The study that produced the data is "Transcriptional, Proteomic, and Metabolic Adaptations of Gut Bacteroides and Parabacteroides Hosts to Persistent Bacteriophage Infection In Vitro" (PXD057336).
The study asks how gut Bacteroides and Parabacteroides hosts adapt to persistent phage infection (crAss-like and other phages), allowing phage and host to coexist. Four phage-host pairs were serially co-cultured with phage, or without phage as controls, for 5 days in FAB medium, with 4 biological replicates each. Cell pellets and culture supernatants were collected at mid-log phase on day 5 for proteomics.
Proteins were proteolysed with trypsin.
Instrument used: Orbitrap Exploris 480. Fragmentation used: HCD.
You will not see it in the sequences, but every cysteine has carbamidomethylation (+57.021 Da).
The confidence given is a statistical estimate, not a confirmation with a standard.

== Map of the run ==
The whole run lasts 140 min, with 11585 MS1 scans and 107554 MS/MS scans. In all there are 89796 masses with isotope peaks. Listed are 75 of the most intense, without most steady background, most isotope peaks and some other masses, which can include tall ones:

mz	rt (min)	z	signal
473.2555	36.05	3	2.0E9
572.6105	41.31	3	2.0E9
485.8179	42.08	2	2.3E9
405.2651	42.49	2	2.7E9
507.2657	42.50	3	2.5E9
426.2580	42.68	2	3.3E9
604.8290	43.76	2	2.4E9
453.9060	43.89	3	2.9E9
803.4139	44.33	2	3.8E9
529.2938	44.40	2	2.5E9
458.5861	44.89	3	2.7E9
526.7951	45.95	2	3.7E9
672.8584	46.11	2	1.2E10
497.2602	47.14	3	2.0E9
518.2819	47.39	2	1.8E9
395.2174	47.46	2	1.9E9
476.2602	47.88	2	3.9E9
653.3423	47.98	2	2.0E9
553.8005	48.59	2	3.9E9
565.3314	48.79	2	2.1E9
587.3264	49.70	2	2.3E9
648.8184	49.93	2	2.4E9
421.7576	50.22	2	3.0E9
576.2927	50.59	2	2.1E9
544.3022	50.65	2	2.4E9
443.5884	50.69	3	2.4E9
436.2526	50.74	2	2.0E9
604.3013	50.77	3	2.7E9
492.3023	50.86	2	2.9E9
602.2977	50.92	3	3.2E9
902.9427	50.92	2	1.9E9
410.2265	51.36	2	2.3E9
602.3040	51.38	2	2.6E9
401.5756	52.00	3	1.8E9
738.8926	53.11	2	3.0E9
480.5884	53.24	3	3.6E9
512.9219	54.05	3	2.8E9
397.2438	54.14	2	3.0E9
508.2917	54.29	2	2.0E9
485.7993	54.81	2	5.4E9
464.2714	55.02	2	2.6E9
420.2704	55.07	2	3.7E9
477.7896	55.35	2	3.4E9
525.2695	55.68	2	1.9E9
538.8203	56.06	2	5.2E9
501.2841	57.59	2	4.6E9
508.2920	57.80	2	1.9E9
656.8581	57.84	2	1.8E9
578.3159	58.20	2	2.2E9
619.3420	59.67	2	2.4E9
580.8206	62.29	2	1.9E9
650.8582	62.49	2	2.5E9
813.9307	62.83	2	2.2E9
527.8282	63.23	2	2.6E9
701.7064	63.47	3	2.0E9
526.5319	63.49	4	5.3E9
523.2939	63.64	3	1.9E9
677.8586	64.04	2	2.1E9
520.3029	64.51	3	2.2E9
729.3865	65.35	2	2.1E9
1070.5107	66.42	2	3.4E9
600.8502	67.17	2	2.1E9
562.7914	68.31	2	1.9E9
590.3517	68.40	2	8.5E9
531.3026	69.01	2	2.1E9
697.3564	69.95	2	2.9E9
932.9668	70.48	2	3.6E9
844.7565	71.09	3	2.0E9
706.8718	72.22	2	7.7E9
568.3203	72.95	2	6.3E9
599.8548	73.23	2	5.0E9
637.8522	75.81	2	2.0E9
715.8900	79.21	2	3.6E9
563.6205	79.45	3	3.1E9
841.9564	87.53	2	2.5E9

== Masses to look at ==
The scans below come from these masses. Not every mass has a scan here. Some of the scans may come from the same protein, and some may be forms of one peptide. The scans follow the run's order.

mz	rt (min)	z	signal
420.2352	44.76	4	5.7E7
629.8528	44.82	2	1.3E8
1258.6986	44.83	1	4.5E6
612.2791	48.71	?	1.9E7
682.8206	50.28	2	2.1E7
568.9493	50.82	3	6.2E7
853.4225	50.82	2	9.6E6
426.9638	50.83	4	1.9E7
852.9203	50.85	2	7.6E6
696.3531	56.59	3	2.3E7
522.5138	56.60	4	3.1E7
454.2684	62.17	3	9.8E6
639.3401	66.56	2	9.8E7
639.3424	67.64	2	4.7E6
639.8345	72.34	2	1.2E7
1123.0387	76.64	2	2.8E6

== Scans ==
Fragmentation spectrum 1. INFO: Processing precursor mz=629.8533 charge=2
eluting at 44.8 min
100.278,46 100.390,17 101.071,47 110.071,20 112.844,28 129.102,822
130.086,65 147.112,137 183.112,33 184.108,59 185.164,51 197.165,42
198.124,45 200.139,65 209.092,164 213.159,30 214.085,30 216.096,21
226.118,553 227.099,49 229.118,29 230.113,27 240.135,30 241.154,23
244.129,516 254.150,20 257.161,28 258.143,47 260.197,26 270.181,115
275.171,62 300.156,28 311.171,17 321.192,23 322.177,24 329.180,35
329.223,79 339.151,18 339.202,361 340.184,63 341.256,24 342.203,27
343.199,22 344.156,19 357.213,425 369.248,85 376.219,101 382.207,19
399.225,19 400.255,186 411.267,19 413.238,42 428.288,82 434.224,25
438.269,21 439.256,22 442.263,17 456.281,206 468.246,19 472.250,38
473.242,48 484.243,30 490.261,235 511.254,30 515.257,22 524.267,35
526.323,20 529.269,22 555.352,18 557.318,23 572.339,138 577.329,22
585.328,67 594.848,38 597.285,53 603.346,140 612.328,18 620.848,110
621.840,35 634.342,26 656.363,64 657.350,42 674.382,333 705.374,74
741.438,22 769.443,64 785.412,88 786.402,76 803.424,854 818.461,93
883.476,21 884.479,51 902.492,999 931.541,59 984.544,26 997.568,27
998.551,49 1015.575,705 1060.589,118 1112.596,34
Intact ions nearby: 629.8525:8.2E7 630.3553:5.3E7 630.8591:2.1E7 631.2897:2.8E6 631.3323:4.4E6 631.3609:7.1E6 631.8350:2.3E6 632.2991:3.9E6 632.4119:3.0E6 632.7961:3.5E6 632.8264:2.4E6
Plausible peptides:
  DKLVEAINTQK [99%]
Protein: 2,3-bisphosphoglycerate-independent phosphoglycerate mutase (gpmI, A0A6N2X3N5, Bacteroides intestinalis)
Peaks accounted for: 147.112 [y_1]; 275.171 [y_2]; 376.219 [y_3]; 490.261 [y_4]; 603.346 [y_5]; 674.382 [y_6]; 803.424 [y_7]; 902.492 [y_8]; 1015.575 [y_9]; 572.339 [y_10²⁺]; 244.129 [b_2]; 357.213 [b_3]; 456.281 [b_4]; 585.328 [b_5]; 656.363 [b_6]; 769.443 [b_7]; 984.544 [b_9]; 1112.596 [b_10]; 129.102 [y_1-H2O]; 130.086 [y_1-NH3]; 257.161 [y_2-H2O]; 258.143 [y_2-NH3]; 472.250 [y_4-H2O]; 657.350 [y_6-NH3]; 329.180 [y_6-NH3²⁺]; 785.412 [y_7-H2O]; 786.402 [y_7-NH3]; 884.479 [y_8-H2O]; 997.568 [y_9-H2O]; 998.551 [y_9-NH3]; 226.118 [b_2-H2O]; 339.202 [b_3-H2O]; 340.184 [b_3-NH3]; 438.269 [b_4-H2O]; 439.256 [b_4-NH3]; 428.288 [a_4]; 620.848 [parent-H2O²⁺]; 185.164 [LV-CO internal]; 213.159 [LV internal]; 216.096 [NT internal]; 229.118 [VE internal]; 230.113 [TQ internal]; 300.156 [VEA internal]; 341.256 [KLV internal]; 342.203 [LVE internal]; 344.156 [NTQ internal]; 413.238 [LVEA internal]; 101.071 [immonium Q]
Probable second peptide in the scan: AKEIIATVSAEK, charge 2, m/z 630.36; its peaks: 200.139 [b_2]; 434.224 [y_4]; 442.263 [b_4]; 555.352 [b_5]; 634.342 [y_6]; 705.374 [y_7]; 818.461 [y_8]; 931.541 [y_9]; 1060.589 [y_10]

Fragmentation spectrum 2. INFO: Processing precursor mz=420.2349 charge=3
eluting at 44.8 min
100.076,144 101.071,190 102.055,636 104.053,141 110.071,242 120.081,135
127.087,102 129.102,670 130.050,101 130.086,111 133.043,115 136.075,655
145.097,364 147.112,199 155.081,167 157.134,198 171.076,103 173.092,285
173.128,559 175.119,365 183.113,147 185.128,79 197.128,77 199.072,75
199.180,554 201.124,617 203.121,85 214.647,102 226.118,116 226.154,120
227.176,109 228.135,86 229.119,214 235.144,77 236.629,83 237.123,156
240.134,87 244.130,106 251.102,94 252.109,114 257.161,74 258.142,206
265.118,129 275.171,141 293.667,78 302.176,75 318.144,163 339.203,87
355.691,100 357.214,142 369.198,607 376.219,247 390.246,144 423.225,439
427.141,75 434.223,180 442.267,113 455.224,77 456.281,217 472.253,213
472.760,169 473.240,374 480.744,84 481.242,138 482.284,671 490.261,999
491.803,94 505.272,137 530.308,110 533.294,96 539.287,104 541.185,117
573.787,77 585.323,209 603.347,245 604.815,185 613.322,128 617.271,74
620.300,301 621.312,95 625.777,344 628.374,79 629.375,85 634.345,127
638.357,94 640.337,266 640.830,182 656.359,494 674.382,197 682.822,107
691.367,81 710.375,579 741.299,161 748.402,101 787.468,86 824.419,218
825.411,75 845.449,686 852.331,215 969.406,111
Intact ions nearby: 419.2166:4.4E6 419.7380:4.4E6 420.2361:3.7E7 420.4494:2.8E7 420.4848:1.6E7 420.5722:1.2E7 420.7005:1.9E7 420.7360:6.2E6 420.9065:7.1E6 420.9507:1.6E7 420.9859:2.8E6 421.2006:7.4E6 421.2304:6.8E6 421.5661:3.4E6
Same neutral mass as scan 1, at another charge and at about the same time. The peaks in common include that scan's b_5, b_6, y_1, y_2, y_3, y_4, y_5 and y_6.
Plausible peptides:
  DKLVEAINTQK [90%]
Protein: 2,3-bisphosphoglycerate-independent phosphoglycerate mutase (gpmI, A0A6N2X3N5, Bacteroides intestinalis)
Peaks accounted for: 147.112 [y_1]; 275.171 [y_2]; 376.219 [y_3]; 490.261 [y_4]; 603.347 [y_5]; 302.176 [y_5²⁺]; 674.382 [y_6]; 244.130 [b_2]; 357.214 [b_3]; 456.281 [b_4]; 585.323 [b_5]; 656.359 [b_6]; 129.102 [y_1-H2O]; 130.086 [y_1-NH3]; 257.161 [y_2-H2O]; 258.142 [y_2-NH3]; 472.253 [y_4-H2O]; 473.240 [y_4-NH3]; 236.629 [y_4-H2O²⁺]; 237.123 [y_4-NH3²⁺]; 226.118 [b_2-H2O]; 339.203 [b_3-H2O]; 101.071 [immonium Q]; 102.055 [immonium E]
Probable second peptide in the scan: VESLCEHNPMLGHR, charge 4, m/z 420.45; its peaks: 175.119 [y_1]; 229.119 [b_2]; 369.198 [y_3]; 482.284 [y_4]; 613.322 [y_5]; 710.375 [y_6]; 824.419 [y_7]; 969.406 [b_8]

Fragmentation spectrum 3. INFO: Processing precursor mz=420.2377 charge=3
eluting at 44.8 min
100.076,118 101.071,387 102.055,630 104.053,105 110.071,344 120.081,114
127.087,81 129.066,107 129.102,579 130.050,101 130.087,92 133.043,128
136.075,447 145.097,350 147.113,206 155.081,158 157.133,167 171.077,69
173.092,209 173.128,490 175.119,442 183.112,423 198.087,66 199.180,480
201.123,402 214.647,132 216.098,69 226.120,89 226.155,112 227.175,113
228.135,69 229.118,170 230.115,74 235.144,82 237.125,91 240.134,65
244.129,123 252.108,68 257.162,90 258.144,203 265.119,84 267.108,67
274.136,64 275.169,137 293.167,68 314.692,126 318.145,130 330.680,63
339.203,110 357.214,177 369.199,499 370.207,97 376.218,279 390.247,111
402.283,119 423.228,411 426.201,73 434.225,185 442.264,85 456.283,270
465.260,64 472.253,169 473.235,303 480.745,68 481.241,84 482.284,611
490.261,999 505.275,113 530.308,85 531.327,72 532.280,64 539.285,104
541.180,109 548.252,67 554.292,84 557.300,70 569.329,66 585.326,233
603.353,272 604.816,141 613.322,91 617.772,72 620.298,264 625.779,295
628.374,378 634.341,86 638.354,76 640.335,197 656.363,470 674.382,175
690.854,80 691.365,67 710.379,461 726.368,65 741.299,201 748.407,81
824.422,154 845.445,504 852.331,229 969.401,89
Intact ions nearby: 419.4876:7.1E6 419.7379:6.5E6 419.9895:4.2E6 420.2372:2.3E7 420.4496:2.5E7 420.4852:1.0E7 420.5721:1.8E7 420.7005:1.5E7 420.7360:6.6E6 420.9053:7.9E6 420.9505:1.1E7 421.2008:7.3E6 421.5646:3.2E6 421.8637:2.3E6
The same neutral mass as scan 1, at another charge and at about the same time. Shared peaks include that scan's b_5, b_6, y_1, y_2, y_3, y_4, y_5 and y_6.
Plausible peptides:
  DKLVEAINTQK [99%]
Protein: 2,3-bisphosphoglycerate-independent phosphoglycerate mutase (gpmI, A0A6N2X3N5, Bacteroides intestinalis)
Peaks accounted for: 147.113 [y_1]; 275.169 [y_2]; 376.218 [y_3]; 490.261 [y_4]; 603.353 [y_5]; 674.382 [y_6]; 244.129 [b_2]; 357.214 [b_3]; 456.283 [b_4]; 585.326 [b_5]; 293.167 [b_5²⁺]; 656.363 [b_6]; 129.102 [y_1-H2O]; 130.087 [y_1-NH3]; 257.162 [y_2-H2O]; 258.144 [y_2-NH3]; 472.253 [y_4-H2O]; 473.235 [y_4-NH3]; 237.125 [y_4-NH3²⁺]; 226.120 [b_2-H2O]; 339.203 [b_3-H2O]; 638.354 [b_6-H2O]; 101.071 [immonium Q]; 102.055 [immonium E]
Probable second peptide in the scan: VESLCEHNPMLGHR, charge 4, m/z 420.45; its peaks: 175.119 [y_1]; 229.118 [b_2]; 369.199 [y_3]; 482.284 [y_4]; 613.322 [y_5]; 710.379 [y_6]; 824.422 [y_7]

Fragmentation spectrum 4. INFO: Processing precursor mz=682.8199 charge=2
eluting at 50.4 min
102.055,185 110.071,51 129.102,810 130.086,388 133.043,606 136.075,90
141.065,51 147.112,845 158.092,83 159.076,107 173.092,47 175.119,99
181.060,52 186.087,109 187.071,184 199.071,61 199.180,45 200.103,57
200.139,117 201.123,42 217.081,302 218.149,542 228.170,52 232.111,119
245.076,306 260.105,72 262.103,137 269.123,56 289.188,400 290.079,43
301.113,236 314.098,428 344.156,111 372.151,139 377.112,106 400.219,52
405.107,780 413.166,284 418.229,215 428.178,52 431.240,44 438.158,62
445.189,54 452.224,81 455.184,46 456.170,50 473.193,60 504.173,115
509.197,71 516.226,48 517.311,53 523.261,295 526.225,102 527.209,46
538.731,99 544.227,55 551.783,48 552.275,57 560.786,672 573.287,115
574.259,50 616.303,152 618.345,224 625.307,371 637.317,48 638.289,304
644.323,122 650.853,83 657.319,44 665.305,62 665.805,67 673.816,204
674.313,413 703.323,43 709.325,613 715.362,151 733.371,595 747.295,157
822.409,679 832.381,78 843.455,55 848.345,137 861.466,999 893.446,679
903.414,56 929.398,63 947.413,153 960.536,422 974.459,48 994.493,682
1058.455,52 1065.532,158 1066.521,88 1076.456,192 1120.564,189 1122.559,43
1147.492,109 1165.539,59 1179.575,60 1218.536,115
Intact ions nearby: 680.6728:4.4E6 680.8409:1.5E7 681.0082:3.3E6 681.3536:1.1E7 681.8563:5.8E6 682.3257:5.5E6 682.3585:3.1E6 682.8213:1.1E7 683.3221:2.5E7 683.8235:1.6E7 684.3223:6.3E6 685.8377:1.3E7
Plausible peptides:
  DECVKDTVEAAK [99%]
Protein: 2,3-bisphosphoglycerate-independent phosphoglycerate mutase (gpmI, A0A6N2X3N5, Bacteroides intestinalis)
Peaks accounted for: 147.112 [y_1]; 218.149 [y_2]; 289.188 [y_3]; 418.229 [y_4]; 618.345 [y_6]; 733.371 [y_7]; 861.466 [y_8]; 431.240 [y_8²⁺]; 960.536 [y_9]; 1120.564 [y_10]; 560.786 [y_10²⁺]; 625.307 [y_11²⁺]; 245.076 [b_2]; 405.107 [b_3]; 504.173 [b_4]; 747.295 [b_6]; 848.345 [b_7]; 947.413 [b_8]; 1076.456 [b_9]; 538.731 [b_9²⁺]; 1147.492 [b_10]; 1218.536 [b_11]; 129.102 [y_1-H2O]; 130.086 [y_1-NH3]; 200.139 [y_2-H2O]; 201.123 [y_2-NH3]; 400.219 [y_4-H2O]; 715.362 [y_7-H2O]; 843.455 [y_8-H2O]; 551.783 [y_10-H2O²⁺]; 552.275 [y_10-NH3²⁺]; 616.303 [y_11-H2O²⁺]; 929.398 [b_8-H2O]; 217.081 [a_2]; 377.112 [a_3]; 673.816 [parent-H2O²⁺]; 674.313 [parent-NH3²⁺]; 228.170 [VK internal]; 232.111 [CV-CO internal]; 260.105 [CV internal]; 290.079 [EC internal]; 445.189 [DTVE internal]; 102.055 [immonium E]; 133.043 [immonium C(cam)]

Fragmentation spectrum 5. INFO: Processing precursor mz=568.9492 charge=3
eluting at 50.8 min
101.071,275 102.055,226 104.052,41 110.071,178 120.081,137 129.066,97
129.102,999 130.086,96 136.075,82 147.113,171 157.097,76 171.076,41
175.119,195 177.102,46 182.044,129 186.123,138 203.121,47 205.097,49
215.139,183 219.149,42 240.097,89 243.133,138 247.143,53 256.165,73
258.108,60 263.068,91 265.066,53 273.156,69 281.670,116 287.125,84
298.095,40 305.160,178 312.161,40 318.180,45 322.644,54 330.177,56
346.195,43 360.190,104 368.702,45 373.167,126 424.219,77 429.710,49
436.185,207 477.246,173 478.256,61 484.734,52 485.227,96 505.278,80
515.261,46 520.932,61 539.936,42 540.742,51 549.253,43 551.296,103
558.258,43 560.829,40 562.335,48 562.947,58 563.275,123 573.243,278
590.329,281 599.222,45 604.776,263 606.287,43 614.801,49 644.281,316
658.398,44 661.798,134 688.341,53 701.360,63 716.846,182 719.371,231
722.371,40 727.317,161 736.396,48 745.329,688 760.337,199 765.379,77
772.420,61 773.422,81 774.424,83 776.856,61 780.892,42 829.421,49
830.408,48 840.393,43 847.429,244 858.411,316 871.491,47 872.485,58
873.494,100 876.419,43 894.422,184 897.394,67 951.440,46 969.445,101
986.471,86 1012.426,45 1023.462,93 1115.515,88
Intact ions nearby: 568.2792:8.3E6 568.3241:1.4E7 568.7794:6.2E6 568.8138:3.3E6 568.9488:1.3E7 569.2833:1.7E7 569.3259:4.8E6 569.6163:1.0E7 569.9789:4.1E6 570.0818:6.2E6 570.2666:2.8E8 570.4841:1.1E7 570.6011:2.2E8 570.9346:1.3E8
Plausible peptides:
  SGKGFIEQLTAHCEK [99%]
Protein: 2,3-bisphosphoglycerate-independent phosphoglycerate mutase (gpmI, A0A6N2X3N5, Bacteroides intestinalis)
Peaks accounted for: 147.113 [y_1]; 436.185 [y_3]; 573.243 [y_4]; 287.125 [y_4²⁺]; 644.281 [y_5]; 322.644 [y_5²⁺]; 745.329 [y_6]; 373.167 [y_6²⁺]; 858.411 [y_7]; 429.710 [y_7²⁺]; 986.471 [y_8]; 1115.515 [y_9]; 558.258 [y_9²⁺]; 614.801 [y_10²⁺]; 688.341 [y_11²⁺]; 716.846 [y_12²⁺]; 780.892 [y_13²⁺]; 520.932 [y_13³⁺]; 539.936 [y_14³⁺]; 273.156 [b_3]; 330.177 [b_4]; 477.246 [b_5]; 590.329 [b_6]; 719.371 [b_7]; 360.190 [b_7²⁺]; 847.429 [b_8]; 424.219 [b_8²⁺]; 129.102 [y_1-H2O]; 130.086 [y_1-NH3]; 727.317 [y_6-H2O]; 969.445 [y_8-NH3]; 484.734 [y_8-H2O²⁺]; 485.227 [y_8-NH3²⁺]; 549.253 [y_9-H2O²⁺]; 606.287 [y_10-NH3²⁺]; 701.360 [b_7-H2O]; 829.421 [b_8-H2O]; 830.408 [b_8-NH3]; 562.335 [a_6]; 562.947 [parent-H2O³⁺]; 563.275 [parent-NH3³⁺]; 177.102 [GF-CO internal]; 186.123 [GK internal]; 205.097 [GF internal]; 215.139 [LT internal]; 240.097 [EQ-H2O internal]; 243.133 [IE internal]; 258.108 [EQ internal]; 298.095 [HC internal]; 318.180 [GFI internal]; 101.071 [immonium Q]; 102.055 [immonium E]; 110.071 [immonium H]; 120.081 [immonium F]

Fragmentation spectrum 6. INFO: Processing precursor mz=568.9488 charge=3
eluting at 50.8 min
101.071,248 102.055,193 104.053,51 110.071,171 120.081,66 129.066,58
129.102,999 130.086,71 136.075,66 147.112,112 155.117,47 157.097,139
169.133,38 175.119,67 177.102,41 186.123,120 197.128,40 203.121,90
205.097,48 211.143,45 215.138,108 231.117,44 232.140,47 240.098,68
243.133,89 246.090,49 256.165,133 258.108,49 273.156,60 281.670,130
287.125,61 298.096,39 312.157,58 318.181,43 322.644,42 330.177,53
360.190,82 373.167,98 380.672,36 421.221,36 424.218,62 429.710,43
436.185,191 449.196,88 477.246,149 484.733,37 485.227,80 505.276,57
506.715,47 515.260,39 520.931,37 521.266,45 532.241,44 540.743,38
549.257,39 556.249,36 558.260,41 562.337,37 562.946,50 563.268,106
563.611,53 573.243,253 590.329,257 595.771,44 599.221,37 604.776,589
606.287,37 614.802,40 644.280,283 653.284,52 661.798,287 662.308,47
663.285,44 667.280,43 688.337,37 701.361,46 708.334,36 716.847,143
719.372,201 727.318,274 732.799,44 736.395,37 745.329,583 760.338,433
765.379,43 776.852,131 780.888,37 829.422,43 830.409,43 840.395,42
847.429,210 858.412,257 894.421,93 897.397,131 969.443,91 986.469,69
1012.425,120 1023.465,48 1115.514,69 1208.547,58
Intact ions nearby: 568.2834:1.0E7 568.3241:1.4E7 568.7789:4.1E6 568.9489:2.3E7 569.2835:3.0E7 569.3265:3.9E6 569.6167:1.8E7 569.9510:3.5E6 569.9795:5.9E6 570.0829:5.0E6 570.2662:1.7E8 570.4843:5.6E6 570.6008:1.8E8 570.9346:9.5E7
Same precursor as scan 5 and at about the same time. Recurring here: that scan's y_8, y_9, y_9²⁺, y_10²⁺, y_11²⁺, y_12²⁺, y_13²⁺ and y_13³⁺.
Plausible peptides:
  SGKGFIEQLTAHCEK [99%]
Protein: 2,3-bisphosphoglycerate-independent phosphoglycerate mutase (gpmI, A0A6N2X3N5, Bacteroides intestinalis)
Peaks accounted for: 147.112 [y_1]; 436.185 [y_3]; 573.243 [y_4]; 287.125 [y_4²⁺]; 644.280 [y_5]; 322.644 [y_5²⁺]; 745.329 [y_6]; 373.167 [y_6²⁺]; 858.412 [y_7]; 429.710 [y_7²⁺]; 986.469 [y_8]; 1115.514 [y_9]; 558.260 [y_9²⁺]; 614.802 [y_10²⁺]; 688.337 [y_11²⁺]; 716.847 [y_12²⁺]; 780.888 [y_13²⁺]; 520.931 [y_13³⁺]; 273.156 [b_3]; 330.177 [b_4]; 477.246 [b_5]; 590.329 [b_6]; 719.372 [b_7]; 360.190 [b_7²⁺]; 847.429 [b_8]; 424.218 [b_8²⁺]; 129.102 [y_1-H2O]; 130.086 [y_1-NH3]; 727.318 [y_6-H2O]; 840.395 [y_7-H2O]; 969.443 [y_8-NH3]; 484.733 [y_8-H2O²⁺]; 485.227 [y_8-NH3²⁺]; 549.257 [y_9-H2O²⁺]; 606.287 [y_10-NH3²⁺]; 708.334 [y_12-NH3²⁺]; 701.361 [b_7-H2O]; 829.422 [b_8-H2O]; 830.409 [b_8-NH3]; 562.337 [a_6]; 562.946 [parent-H2O³⁺]; 563.268 [parent-NH3³⁺]; 177.102 [GF-CO internal]; 186.123 [GK internal]; 197.128 [LT-H2O internal]; 205.097 [GF internal]; 215.138 [LT internal]; 240.098 [EQ-H2O internal]; 243.133 [IE internal]; 258.108 [EQ internal]; 298.096 [HC internal]; 318.181 [GFI internal]; 101.071 [immonium Q]; 102.055 [immonium E]; 110.071 [immonium H]; 120.081 [immonium F]; 521.266 [y_13³⁺ 13C]

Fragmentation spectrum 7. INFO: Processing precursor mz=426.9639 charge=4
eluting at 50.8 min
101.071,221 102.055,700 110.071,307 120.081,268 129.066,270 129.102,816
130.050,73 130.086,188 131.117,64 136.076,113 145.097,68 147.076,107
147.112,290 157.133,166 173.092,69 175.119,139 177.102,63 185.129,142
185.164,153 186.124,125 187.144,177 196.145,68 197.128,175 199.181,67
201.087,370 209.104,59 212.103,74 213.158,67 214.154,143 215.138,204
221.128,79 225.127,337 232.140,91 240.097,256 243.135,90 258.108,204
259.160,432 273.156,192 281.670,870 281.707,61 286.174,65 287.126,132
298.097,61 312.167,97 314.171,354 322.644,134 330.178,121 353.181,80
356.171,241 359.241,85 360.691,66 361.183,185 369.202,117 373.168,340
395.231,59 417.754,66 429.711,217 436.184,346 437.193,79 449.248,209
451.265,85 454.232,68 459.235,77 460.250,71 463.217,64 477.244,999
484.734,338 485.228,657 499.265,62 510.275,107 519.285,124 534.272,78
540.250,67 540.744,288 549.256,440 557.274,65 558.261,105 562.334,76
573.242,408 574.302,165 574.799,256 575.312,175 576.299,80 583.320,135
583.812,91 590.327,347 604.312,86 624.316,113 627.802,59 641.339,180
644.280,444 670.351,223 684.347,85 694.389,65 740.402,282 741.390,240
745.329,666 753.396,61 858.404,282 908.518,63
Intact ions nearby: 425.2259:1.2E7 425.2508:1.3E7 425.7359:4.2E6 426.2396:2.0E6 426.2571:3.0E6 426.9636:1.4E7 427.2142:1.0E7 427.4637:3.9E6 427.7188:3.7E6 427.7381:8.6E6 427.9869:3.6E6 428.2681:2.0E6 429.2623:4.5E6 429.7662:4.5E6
The same neutral mass as scan 5, in a different charge state and at about the same time. Recurring here: that scan's y_4²⁺, y_5, y_5²⁺, y_6, y_6²⁺, y_7, y_7²⁺ and y_9²⁺.
Plausible peptides:
  SGKGFIEQLTAHCEK [99%]
Protein: 2,3-bisphosphoglycerate-independent phosphoglycerate mutase (gpmI, A0A6N2X3N5, Bacteroides intestinalis)
Peaks accounted for: 147.112 [y_1]; 436.184 [y_3]; 573.242 [y_4]; 287.126 [y_4²⁺]; 644.280 [y_5]; 322.644 [y_5²⁺]; 745.329 [y_6]; 373.168 [y_6²⁺]; 858.404 [y_7]; 429.711 [y_7²⁺]; 558.261 [y_9²⁺]; 273.156 [b_3]; 330.178 [b_4]; 477.244 [b_5]; 590.327 [b_6]; 129.102 [y_1-H2O]; 130.086 [y_1-NH3]; 484.734 [y_8-H2O²⁺]; 485.228 [y_8-NH3²⁺]; 549.256 [y_9-H2O²⁺]; 312.167 [b_4-H2O]; 449.248 [a_5]; 562.334 [a_6]; 286.174 [LTA internal]; 101.071 [immonium Q]; 102.055 [immonium E]; 110.071 [immonium H]; 120.081 [immonium F]

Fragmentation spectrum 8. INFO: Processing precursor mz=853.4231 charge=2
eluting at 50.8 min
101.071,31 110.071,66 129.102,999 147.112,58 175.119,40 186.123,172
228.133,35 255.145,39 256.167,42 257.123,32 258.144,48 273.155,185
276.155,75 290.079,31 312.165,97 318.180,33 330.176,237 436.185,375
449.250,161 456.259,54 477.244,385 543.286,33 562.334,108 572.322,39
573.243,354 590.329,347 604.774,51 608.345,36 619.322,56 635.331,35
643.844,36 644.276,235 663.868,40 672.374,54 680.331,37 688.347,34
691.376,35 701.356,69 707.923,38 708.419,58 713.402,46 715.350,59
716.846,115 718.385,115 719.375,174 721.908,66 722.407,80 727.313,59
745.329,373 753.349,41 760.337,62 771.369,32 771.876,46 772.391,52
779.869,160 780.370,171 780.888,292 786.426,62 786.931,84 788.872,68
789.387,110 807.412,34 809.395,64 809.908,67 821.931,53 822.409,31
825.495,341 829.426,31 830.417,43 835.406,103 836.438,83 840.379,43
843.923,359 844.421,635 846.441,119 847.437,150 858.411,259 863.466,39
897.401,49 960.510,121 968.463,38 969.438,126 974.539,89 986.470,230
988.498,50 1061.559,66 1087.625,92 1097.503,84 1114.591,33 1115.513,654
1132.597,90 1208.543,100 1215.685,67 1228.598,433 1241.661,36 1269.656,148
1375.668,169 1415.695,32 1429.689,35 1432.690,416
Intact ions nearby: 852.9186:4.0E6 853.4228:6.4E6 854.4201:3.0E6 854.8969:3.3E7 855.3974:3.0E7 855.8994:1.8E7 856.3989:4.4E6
Plausible peptides:
  SGKGFIEQLTAHCEK selected as M+1 [99%]
Protein: 2,3-bisphosphoglycerate-independent phosphoglycerate mutase (gpmI, A0A6N2X3N5, Bacteroides intestinalis)
Peaks accounted for: 147.112 [y_1]; 276.155 [y_2]; 436.185 [y_3]; 573.243 [y_4]; 644.276 [y_5]; 745.329 [y_6]; 858.411 [y_7]; 986.470 [y_8]; 1115.513 [y_9]; 1228.598 [y_10]; 1375.668 [y_11]; 1432.690 [y_12]; 716.846 [y_12²⁺]; 780.888 [y_13²⁺]; 273.155 [b_3]; 330.176 [b_4]; 477.244 [b_5]; 590.329 [b_6]; 719.375 [b_7]; 847.437 [b_8]; 960.510 [b_9]; 1061.559 [b_10]; 1132.597 [b_11]; 1269.656 [b_12]; 635.331 [b_12²⁺]; 1429.689 [b_13]; 715.350 [b_13²⁺]; 779.869 [b_14²⁺]; 129.102 [y_1-H2O]; 258.144 [y_2-H2O]; 727.313 [y_6-H2O]; 968.463 [y_8-H2O]; 969.438 [y_8-NH3]; 1097.503 [y_9-H2O]; 255.145 [b_3-H2O]; 312.165 [b_4-H2O]; 572.322 [b_6-H2O]; 701.356 [b_7-H2O]; 829.426 [b_8-H2O]; 1114.591 [b_11-H2O]; 449.250 [a_5]; 562.334 [a_6]; 691.376 [a_7]; 1241.661 [a_12]; 843.923 [parent-H2O²⁺]; 186.123 [GK internal]; 290.079 [CE internal]; 318.180 [GFI internal]; 101.071 [immonium Q]; 110.071 [immonium H]; 780.370 [b_14²⁺ 13C]; 844.421 [parent-H2O²⁺ 13C]

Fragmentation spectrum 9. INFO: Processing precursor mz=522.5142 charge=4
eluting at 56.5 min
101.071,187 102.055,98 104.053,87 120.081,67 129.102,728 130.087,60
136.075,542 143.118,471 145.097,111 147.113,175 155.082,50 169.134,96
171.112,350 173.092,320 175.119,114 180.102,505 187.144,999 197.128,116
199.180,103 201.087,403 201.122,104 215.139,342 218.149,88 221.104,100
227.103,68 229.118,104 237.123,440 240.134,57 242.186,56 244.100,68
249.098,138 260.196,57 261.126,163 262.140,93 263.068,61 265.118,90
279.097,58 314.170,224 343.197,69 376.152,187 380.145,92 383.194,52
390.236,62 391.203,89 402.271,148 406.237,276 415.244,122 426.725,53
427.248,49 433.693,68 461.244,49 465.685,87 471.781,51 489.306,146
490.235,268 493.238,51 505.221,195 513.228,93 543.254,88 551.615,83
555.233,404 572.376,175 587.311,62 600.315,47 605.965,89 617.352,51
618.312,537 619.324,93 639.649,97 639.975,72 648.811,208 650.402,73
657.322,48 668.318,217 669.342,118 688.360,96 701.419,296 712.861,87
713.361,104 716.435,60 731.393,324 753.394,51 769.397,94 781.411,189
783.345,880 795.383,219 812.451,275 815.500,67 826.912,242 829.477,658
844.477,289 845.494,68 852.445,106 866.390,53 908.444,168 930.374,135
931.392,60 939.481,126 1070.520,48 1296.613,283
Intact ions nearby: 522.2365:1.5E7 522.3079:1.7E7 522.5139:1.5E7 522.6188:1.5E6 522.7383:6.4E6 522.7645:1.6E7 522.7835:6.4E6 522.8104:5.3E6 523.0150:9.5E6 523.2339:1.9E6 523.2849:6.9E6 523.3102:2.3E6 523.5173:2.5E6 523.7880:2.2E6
Plausible peptides:
  VATYDLKPEMSAYEVKDK [99%]
Protein: 2,3-bisphosphoglycerate-independent phosphoglycerate mutase (gpmI, A0A6N2X3N5, Bacteroides intestinalis)
Peaks accounted for: 147.113 [y_1]; 262.140 [y_2]; 390.236 [y_3]; 489.306 [y_4]; 781.411 [y_6]; 391.203 [y_6²⁺]; 852.445 [y_7]; 426.725 [y_7²⁺]; 939.481 [y_8]; 1070.520 [y_9]; 1296.613 [y_11]; 648.811 [y_11²⁺]; 712.861 [y_12²⁺]; 769.397 [y_13²⁺]; 826.912 [y_14²⁺]; 551.615 [y_14³⁺]; 908.444 [y_15²⁺]; 605.965 [y_15³⁺]; 639.649 [y_16³⁺]; 171.112 [b_2]; 129.102 [y_1-H2O]; 130.087 [y_1-NH3]; 461.244 [y_8-H2O²⁺]; 143.118 [a_2]; 343.197 [VKD internal]; 380.145 [TYD internal]; 102.055 [immonium E]; 104.053 [immonium M]; 136.075 [immonium Y]; 713.361 [y_12²⁺ 13C]
Probable second peptide in the scan: LM[Oxidation]DIGCYR, charge 2, m/z 522.24; its peaks: 175.119 [y_1]; 261.126 [b_2]; 376.152 [b_3]; 555.233 [y_4]; 668.318 [y_5]; 783.345 [y_6]; 930.374 [y_7]

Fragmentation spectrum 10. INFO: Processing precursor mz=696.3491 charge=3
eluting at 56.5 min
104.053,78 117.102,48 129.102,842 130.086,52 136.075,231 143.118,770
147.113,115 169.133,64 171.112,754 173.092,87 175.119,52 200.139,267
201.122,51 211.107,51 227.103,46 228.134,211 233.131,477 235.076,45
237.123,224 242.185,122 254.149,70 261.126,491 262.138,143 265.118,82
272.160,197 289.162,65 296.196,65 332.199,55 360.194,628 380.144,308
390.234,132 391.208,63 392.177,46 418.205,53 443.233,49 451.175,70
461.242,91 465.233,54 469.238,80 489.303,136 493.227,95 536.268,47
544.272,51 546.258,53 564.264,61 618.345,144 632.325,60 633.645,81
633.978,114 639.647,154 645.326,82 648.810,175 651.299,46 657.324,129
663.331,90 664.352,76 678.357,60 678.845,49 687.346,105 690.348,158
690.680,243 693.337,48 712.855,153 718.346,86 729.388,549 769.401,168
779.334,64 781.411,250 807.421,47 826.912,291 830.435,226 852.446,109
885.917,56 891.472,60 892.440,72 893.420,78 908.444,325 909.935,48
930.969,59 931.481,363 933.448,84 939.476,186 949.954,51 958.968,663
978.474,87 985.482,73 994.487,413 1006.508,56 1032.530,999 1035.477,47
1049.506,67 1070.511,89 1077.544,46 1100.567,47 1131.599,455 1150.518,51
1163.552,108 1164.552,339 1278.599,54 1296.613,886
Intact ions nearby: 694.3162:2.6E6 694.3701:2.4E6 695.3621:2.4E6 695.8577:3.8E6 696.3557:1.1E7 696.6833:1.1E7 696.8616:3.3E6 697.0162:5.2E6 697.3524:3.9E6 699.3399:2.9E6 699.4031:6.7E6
Same neutral mass as scan 9, in a different charge state and at about the same time. The peaks in common include that scan's y_9, y_11, y_11²⁺, y_12²⁺, y_13²⁺, y_14²⁺, y_15²⁺ and y_16³⁺.
Plausible peptides:
  VATYDLKPEMSAYEVKDK [99%]
Protein: 2,3-bisphosphoglycerate-independent phosphoglycerate mutase (gpmI, A0A6N2X3N5, Bacteroides intestinalis)
Peaks accounted for: 147.113 [y_1]; 262.138 [y_2]; 390.234 [y_3]; 489.303 [y_4]; 618.345 [y_5]; 781.411 [y_6]; 391.208 [y_6²⁺]; 852.446 [y_7]; 939.476 [y_8]; 1070.511 [y_9]; 1296.613 [y_11]; 648.810 [y_11²⁺]; 712.855 [y_12²⁺]; 769.401 [y_13²⁺]; 826.912 [y_14²⁺]; 908.444 [y_15²⁺]; 958.968 [y_16²⁺]; 639.647 [y_16³⁺]; 994.487 [y_17²⁺]; 171.112 [b_2]; 272.160 [b_3]; 663.331 [b_6]; 129.102 [y_1-H2O]; 130.086 [y_1-NH3]; 1278.599 [y_11-H2O]; 949.954 [y_16-H2O²⁺]; 985.482 [y_17-H2O²⁺]; 254.149 [b_3-H2O]; 645.326 [b_6-H2O]; 143.118 [a_2]; 690.348 [parent-H2O³⁺]; 690.680 [parent-NH3³⁺]; 173.092 [AT internal]; 227.103 [PE internal]; 237.123 [TY-CO internal]; 242.185 [LK internal]; 265.118 [TY internal]; 380.144 [TYD internal]; 493.227 [TYDL internal]; 104.053 [immonium M]; 136.075 [immonium Y]
Probable second peptide in the scan: M[Oxidation]LVTTTPTIEGGR, charge 2, m/z 696.36; its peaks: 175.119 [y_1]; 261.126 [b_2]; 289.162 [y_3]; 360.194 [b_3]; 418.205 [y_4]; 461.242 [b_4]; 729.388 [y_7]; 830.435 [y_8]; 931.481 [y_9]; 1032.530 [y_10]; 1131.599 [y_11]

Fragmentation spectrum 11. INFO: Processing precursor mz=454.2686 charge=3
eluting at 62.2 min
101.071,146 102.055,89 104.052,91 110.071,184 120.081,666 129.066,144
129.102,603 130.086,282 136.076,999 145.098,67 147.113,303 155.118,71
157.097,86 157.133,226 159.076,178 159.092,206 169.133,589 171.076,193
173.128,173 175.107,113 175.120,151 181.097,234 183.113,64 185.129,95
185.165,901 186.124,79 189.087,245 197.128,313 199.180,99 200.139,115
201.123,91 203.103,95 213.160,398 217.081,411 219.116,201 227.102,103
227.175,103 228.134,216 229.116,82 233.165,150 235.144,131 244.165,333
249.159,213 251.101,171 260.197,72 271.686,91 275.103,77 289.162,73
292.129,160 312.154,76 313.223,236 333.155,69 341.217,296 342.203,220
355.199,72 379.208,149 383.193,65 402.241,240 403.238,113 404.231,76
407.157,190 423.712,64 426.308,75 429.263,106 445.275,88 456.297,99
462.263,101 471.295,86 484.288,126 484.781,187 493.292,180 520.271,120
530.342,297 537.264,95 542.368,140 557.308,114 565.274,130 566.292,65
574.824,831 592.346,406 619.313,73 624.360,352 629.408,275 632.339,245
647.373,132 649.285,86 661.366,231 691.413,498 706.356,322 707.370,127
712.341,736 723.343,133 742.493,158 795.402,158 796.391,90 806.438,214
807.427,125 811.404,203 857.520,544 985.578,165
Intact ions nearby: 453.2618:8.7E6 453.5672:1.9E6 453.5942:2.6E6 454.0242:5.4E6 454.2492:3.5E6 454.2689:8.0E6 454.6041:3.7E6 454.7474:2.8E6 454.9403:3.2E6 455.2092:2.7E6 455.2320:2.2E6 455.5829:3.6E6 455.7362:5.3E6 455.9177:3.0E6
Plausible peptides:
  IVYQDLVKINR [99%]
Protein: 2,3-bisphosphoglycerate-independent phosphoglycerate mutase (gpmI, A0A6N2X3N5, Bacteroides intestinalis)
Peaks accounted for: 175.120 [y_1]; 289.162 [y_2]; 530.342 [y_4]; 629.408 [y_5]; 742.493 [y_6]; 857.520 [y_7]; 429.263 [y_7²⁺]; 985.578 [y_8]; 493.292 [y_8²⁺]; 574.824 [y_9²⁺]; 624.360 [y_10²⁺]; 213.160 [b_2]; 619.313 [b_5]; 484.288 [y_8-H2O²⁺]; 484.781 [y_8-NH3²⁺]; 185.165 [a_2]; 407.157 [YQD internal]; 101.071 [immonium Q]; 136.076 [immonium Y]
Probable second peptide in the scan: TDVFNALK, charge 2, m/z 454.25; its peaks: 147.113 [y_1]; 217.081 [b_2]; 260.197 [y_2]; 445.275 [y_4]; 592.346 [y_5]; 691.413 [y_6]; 806.438 [y_7]

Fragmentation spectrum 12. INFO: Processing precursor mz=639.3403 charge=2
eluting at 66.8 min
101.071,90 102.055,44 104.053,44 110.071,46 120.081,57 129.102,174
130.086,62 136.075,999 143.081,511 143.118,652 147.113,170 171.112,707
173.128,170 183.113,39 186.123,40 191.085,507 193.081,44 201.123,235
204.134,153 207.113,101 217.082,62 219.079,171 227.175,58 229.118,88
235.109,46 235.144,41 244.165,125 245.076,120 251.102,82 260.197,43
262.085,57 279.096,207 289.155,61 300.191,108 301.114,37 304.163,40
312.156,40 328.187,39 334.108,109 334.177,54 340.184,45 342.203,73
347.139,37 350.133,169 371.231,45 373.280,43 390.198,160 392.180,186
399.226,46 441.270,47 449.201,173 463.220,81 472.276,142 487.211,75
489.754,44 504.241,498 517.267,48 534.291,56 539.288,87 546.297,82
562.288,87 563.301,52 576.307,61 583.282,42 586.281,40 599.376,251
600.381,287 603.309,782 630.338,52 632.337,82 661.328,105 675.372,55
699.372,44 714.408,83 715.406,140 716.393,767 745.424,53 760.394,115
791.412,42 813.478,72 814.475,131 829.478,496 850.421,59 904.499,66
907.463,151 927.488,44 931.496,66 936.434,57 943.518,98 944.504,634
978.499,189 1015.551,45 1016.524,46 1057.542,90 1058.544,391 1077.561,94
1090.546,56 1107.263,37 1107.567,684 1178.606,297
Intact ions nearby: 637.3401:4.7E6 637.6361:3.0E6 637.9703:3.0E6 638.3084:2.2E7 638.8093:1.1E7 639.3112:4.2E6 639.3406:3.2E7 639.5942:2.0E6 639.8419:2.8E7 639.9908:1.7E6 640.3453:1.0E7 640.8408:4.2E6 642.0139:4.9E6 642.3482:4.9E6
Plausible peptides:
  VAYDLLVNGEGK [99%]
Protein: 2,3-bisphosphoglycerate-independent phosphoglycerate mutase (gpmI, A0A6N2X3N5, Bacteroides intestinalis)
Peaks accounted for: 147.113 [y_1]; 204.134 [y_2]; 390.198 [y_4]; 504.241 [y_5]; 603.309 [y_6]; 716.393 [y_7]; 829.478 [y_8]; 944.504 [y_9]; 1107.567 [y_10]; 1178.606 [y_11]; 171.112 [b_2]; 334.177 [b_3]; 449.201 [b_4]; 562.288 [b_5]; 675.372 [b_6]; 129.102 [y_1-H2O]; 130.086 [y_1-NH3]; 186.123 [y_2-H2O]; 487.211 [y_5-NH3]; 586.281 [y_6-NH3]; 699.372 [y_7-NH3]; 1090.546 [y_10-NH3]; 927.488 [b_9-H2O]; 143.118 [a_2]; 534.291 [a_5]; 630.338 [parent-H2O²⁺]; 201.123 [DL-CO internal]; 207.113 [AY-CO internal]; 227.175 [LL internal]; 229.118 [DL internal]; 235.109 [AY internal]; 251.102 [YD-CO internal]; 279.096 [YD internal]; 301.114 [NGE internal]; 342.203 [DLL internal]; 350.133 [AYD internal]; 392.180 [YDL internal]; 441.270 [DLLV internal]; 463.220 [AYDL internal]; 102.055 [immonium E]; 136.075 [immonium Y]
Probable second peptide in the scan: SMDEVDPELIK, charge 2, m/z 638.31; its peaks: 219.079 [b_2]; 260.197 [y_2]; 334.108 [b_3]; 373.280 [y_3]; 599.376 [y_5]; 1057.542 [y_9]

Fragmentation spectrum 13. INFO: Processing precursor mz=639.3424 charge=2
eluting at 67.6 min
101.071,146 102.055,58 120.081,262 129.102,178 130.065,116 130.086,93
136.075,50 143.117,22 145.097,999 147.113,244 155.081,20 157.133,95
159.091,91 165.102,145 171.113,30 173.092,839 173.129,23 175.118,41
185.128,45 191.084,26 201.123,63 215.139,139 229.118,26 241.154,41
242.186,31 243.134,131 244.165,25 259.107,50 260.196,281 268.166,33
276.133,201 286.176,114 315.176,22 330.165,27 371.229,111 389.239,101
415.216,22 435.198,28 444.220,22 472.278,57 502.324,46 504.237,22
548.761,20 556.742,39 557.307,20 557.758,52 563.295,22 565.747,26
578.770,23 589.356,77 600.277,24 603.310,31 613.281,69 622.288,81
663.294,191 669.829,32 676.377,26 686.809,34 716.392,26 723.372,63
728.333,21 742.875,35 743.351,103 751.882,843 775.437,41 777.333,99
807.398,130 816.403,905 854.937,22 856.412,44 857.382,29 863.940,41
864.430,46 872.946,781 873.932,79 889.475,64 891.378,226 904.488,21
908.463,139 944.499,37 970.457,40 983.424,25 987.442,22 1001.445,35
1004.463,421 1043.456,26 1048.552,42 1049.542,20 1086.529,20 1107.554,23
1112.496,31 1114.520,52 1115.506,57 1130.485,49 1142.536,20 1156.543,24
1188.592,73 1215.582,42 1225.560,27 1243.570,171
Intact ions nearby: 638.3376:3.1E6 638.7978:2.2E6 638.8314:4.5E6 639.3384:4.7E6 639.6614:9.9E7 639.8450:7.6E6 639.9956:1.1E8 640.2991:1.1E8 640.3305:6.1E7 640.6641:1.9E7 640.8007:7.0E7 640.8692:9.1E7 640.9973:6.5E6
Same precursor as scan 12. The peaks in common include scan 12's b_2, y_1, y_5, y_6, y_7, y_9 and y_10.
Plausible peptides:
  VAYDLLVNGEGK [90%]
Protein: 2,3-bisphosphoglycerate-independent phosphoglycerate mutase (gpmI, A0A6N2X3N5, Bacteroides intestinalis)
Peaks accounted for: 147.113 [y_1]; 504.237 [y_5]; 603.310 [y_6]; 716.392 [y_7]; 944.499 [y_9]; 1107.554 [y_10]; 171.113 [b_2]; 129.102 [y_1-H2O]; 130.086 [y_1-NH3]; 143.117 [a_2]; 102.055 [immonium E]; 136.075 [immonium Y]
Probable second peptide in the scan: TALEGTRPSDNWSIELK, charge 3, m/z 639.66; its peaks: 173.092 [b_2]; 260.196 [y_2]; 286.176 [b_3]; 389.239 [y_3]; 415.216 [b_4]; 502.324 [y_4]; 589.356 [y_5]; 775.437 [y_6]; 889.475 [y_7]; 1142.536 [b_11]; 1188.592 [y_10]

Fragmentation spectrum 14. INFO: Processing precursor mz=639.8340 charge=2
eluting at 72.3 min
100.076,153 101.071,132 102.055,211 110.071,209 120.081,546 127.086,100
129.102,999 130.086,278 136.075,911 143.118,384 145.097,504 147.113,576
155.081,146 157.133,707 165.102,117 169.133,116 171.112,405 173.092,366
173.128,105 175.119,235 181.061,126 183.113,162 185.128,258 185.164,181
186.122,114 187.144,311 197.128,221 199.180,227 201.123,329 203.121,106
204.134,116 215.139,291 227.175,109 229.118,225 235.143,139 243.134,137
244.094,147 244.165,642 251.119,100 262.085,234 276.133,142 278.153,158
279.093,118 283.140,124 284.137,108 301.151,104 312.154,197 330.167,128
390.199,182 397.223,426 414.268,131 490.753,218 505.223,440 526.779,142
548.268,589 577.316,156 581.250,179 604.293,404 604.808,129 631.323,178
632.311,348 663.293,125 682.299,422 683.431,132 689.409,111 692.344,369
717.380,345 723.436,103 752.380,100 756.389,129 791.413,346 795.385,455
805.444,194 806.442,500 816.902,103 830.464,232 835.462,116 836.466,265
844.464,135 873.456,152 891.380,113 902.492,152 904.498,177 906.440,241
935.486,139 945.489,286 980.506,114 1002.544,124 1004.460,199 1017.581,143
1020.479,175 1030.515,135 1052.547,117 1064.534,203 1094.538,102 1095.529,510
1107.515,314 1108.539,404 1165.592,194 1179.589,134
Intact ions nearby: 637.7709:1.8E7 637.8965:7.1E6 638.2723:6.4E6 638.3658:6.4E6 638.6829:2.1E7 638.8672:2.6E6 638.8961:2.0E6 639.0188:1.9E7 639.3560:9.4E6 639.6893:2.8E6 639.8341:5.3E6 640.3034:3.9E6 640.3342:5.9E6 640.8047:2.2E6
Compared with scan 13, the neutral mass is about 0.98 Da heavier. The peaks in common include scan 13's b_2 and y_1. Moved by the same mass: scan 13's y_5 to 505.223, y_6 to 604.293, y_7 to 717.380, y_9 to 945.489.
Plausible peptides:
  VAYDLLVN[Deamidated]GEGK [99%]
Protein: 2,3-bisphosphoglycerate-independent phosphoglycerate mutase (gpmI, A0A6N2X3N5, Bacteroides intestinalis)
Peaks accounted for: 147.113 [y_1]; 204.134 [y_2]; 390.199 [y_4]; 505.223 [y_5]; 604.293 [y_6]; 717.380 [y_7]; 830.464 [y_8]; 945.489 [y_9]; 1179.589 [y_11]; 171.112 [b_2]; 129.102 [y_1-H2O]; 130.086 [y_1-NH3]; 186.122 [y_2-H2O]; 143.118 [a_2]; 631.323 [parent-NH3²⁺]; 244.094 [GEG internal]; 102.055 [immonium E]; 136.075 [immonium Y]

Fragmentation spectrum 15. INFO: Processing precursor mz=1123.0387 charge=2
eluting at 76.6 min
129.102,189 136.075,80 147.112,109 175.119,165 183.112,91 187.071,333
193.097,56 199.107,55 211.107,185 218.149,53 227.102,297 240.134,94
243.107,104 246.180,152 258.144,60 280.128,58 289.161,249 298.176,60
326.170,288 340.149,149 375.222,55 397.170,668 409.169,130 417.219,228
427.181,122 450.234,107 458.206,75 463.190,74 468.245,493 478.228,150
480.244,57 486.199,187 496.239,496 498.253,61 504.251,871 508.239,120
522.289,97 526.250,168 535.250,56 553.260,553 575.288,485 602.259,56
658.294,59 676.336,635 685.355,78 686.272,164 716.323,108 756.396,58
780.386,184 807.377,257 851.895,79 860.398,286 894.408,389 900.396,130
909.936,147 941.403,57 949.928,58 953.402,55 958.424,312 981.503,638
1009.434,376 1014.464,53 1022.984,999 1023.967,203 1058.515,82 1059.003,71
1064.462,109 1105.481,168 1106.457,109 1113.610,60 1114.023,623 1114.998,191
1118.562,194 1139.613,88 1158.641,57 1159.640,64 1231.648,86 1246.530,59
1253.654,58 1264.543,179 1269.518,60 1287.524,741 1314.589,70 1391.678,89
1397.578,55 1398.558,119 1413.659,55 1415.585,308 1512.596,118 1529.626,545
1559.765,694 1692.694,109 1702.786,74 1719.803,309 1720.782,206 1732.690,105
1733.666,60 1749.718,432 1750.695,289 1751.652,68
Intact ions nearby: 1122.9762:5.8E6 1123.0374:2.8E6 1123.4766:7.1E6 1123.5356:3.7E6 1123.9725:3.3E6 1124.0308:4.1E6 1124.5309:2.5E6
Plausible peptides:
  ACADNSIMKNPGIVSAFSYAK selected as M+1 [15%]
  ACADN[Deamidated]SIMKNPGIVSAFSYAK [15%]
  none of these [70%]
Either deamidation, or the instrument picked a heavier isotope.
Protein: 2,3-bisphosphoglycerate-independent phosphoglycerate mutase (gpmI, A0A6N2X3N5, Bacteroides intestinalis), if the peptide is right
Peaks accounted for under the best match: 147.112 [y_1]; 218.149 [y_2]; 468.245 [y_4]; 1139.613 [y_11]; 1253.654 [y_12]; 1105.481 [b_10]; 129.102 [y_1-H2O]; 450.234 [y_4-H2O]; 1114.023 [parent-NH3²⁺]; 136.075 [immonium Y]

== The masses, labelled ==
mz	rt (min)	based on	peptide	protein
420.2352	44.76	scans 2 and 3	DKLVEAINTQK	gpmI
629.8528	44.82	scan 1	DKLVEAINTQK	gpmI
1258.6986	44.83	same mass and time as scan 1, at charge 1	DKLVEAINTQK	gpmI
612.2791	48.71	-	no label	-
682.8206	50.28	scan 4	DECVKDTVEAAK	gpmI
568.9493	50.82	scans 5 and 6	SGKGFIEQLTAHCEK	gpmI
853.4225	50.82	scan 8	SGKGFIEQLTAHCEK selected as M+1	gpmI
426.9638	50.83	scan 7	SGKGFIEQLTAHCEK	gpmI
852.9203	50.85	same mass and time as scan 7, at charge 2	SGKGFIEQLTAHCEK	gpmI
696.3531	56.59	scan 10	VATYDLKPEMSAYEVKDK	gpmI
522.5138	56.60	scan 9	VATYDLKPEMSAYEVKDK	gpmI
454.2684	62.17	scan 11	IVYQDLVKINR	gpmI
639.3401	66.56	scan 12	VAYDLLVNGEGK	gpmI
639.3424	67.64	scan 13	VAYDLLVNGEGK	gpmI
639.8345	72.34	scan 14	VAYDLLVN[Deamidated]GEGK	gpmI
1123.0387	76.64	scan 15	ACADNSIMKNPGIVSAFSYAK selected as M+1 (only a guess)	gpmI, if the peptide is right

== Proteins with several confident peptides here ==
- Scans 1, 2, 3, 4, 5, 6, 7, 8, 9, 10, 11, 12, 13 and 14: 6 peptides of 2,3-bisphosphoglycerate-independent phosphoglycerate mutase (gpmI, A0A6N2X3N5, Bacteroides intestinalis). These scans cover residues 73-83, 158-172, 198-209, 358-384 and 415-426 of its 504 residues. Scan 15 may belong here too.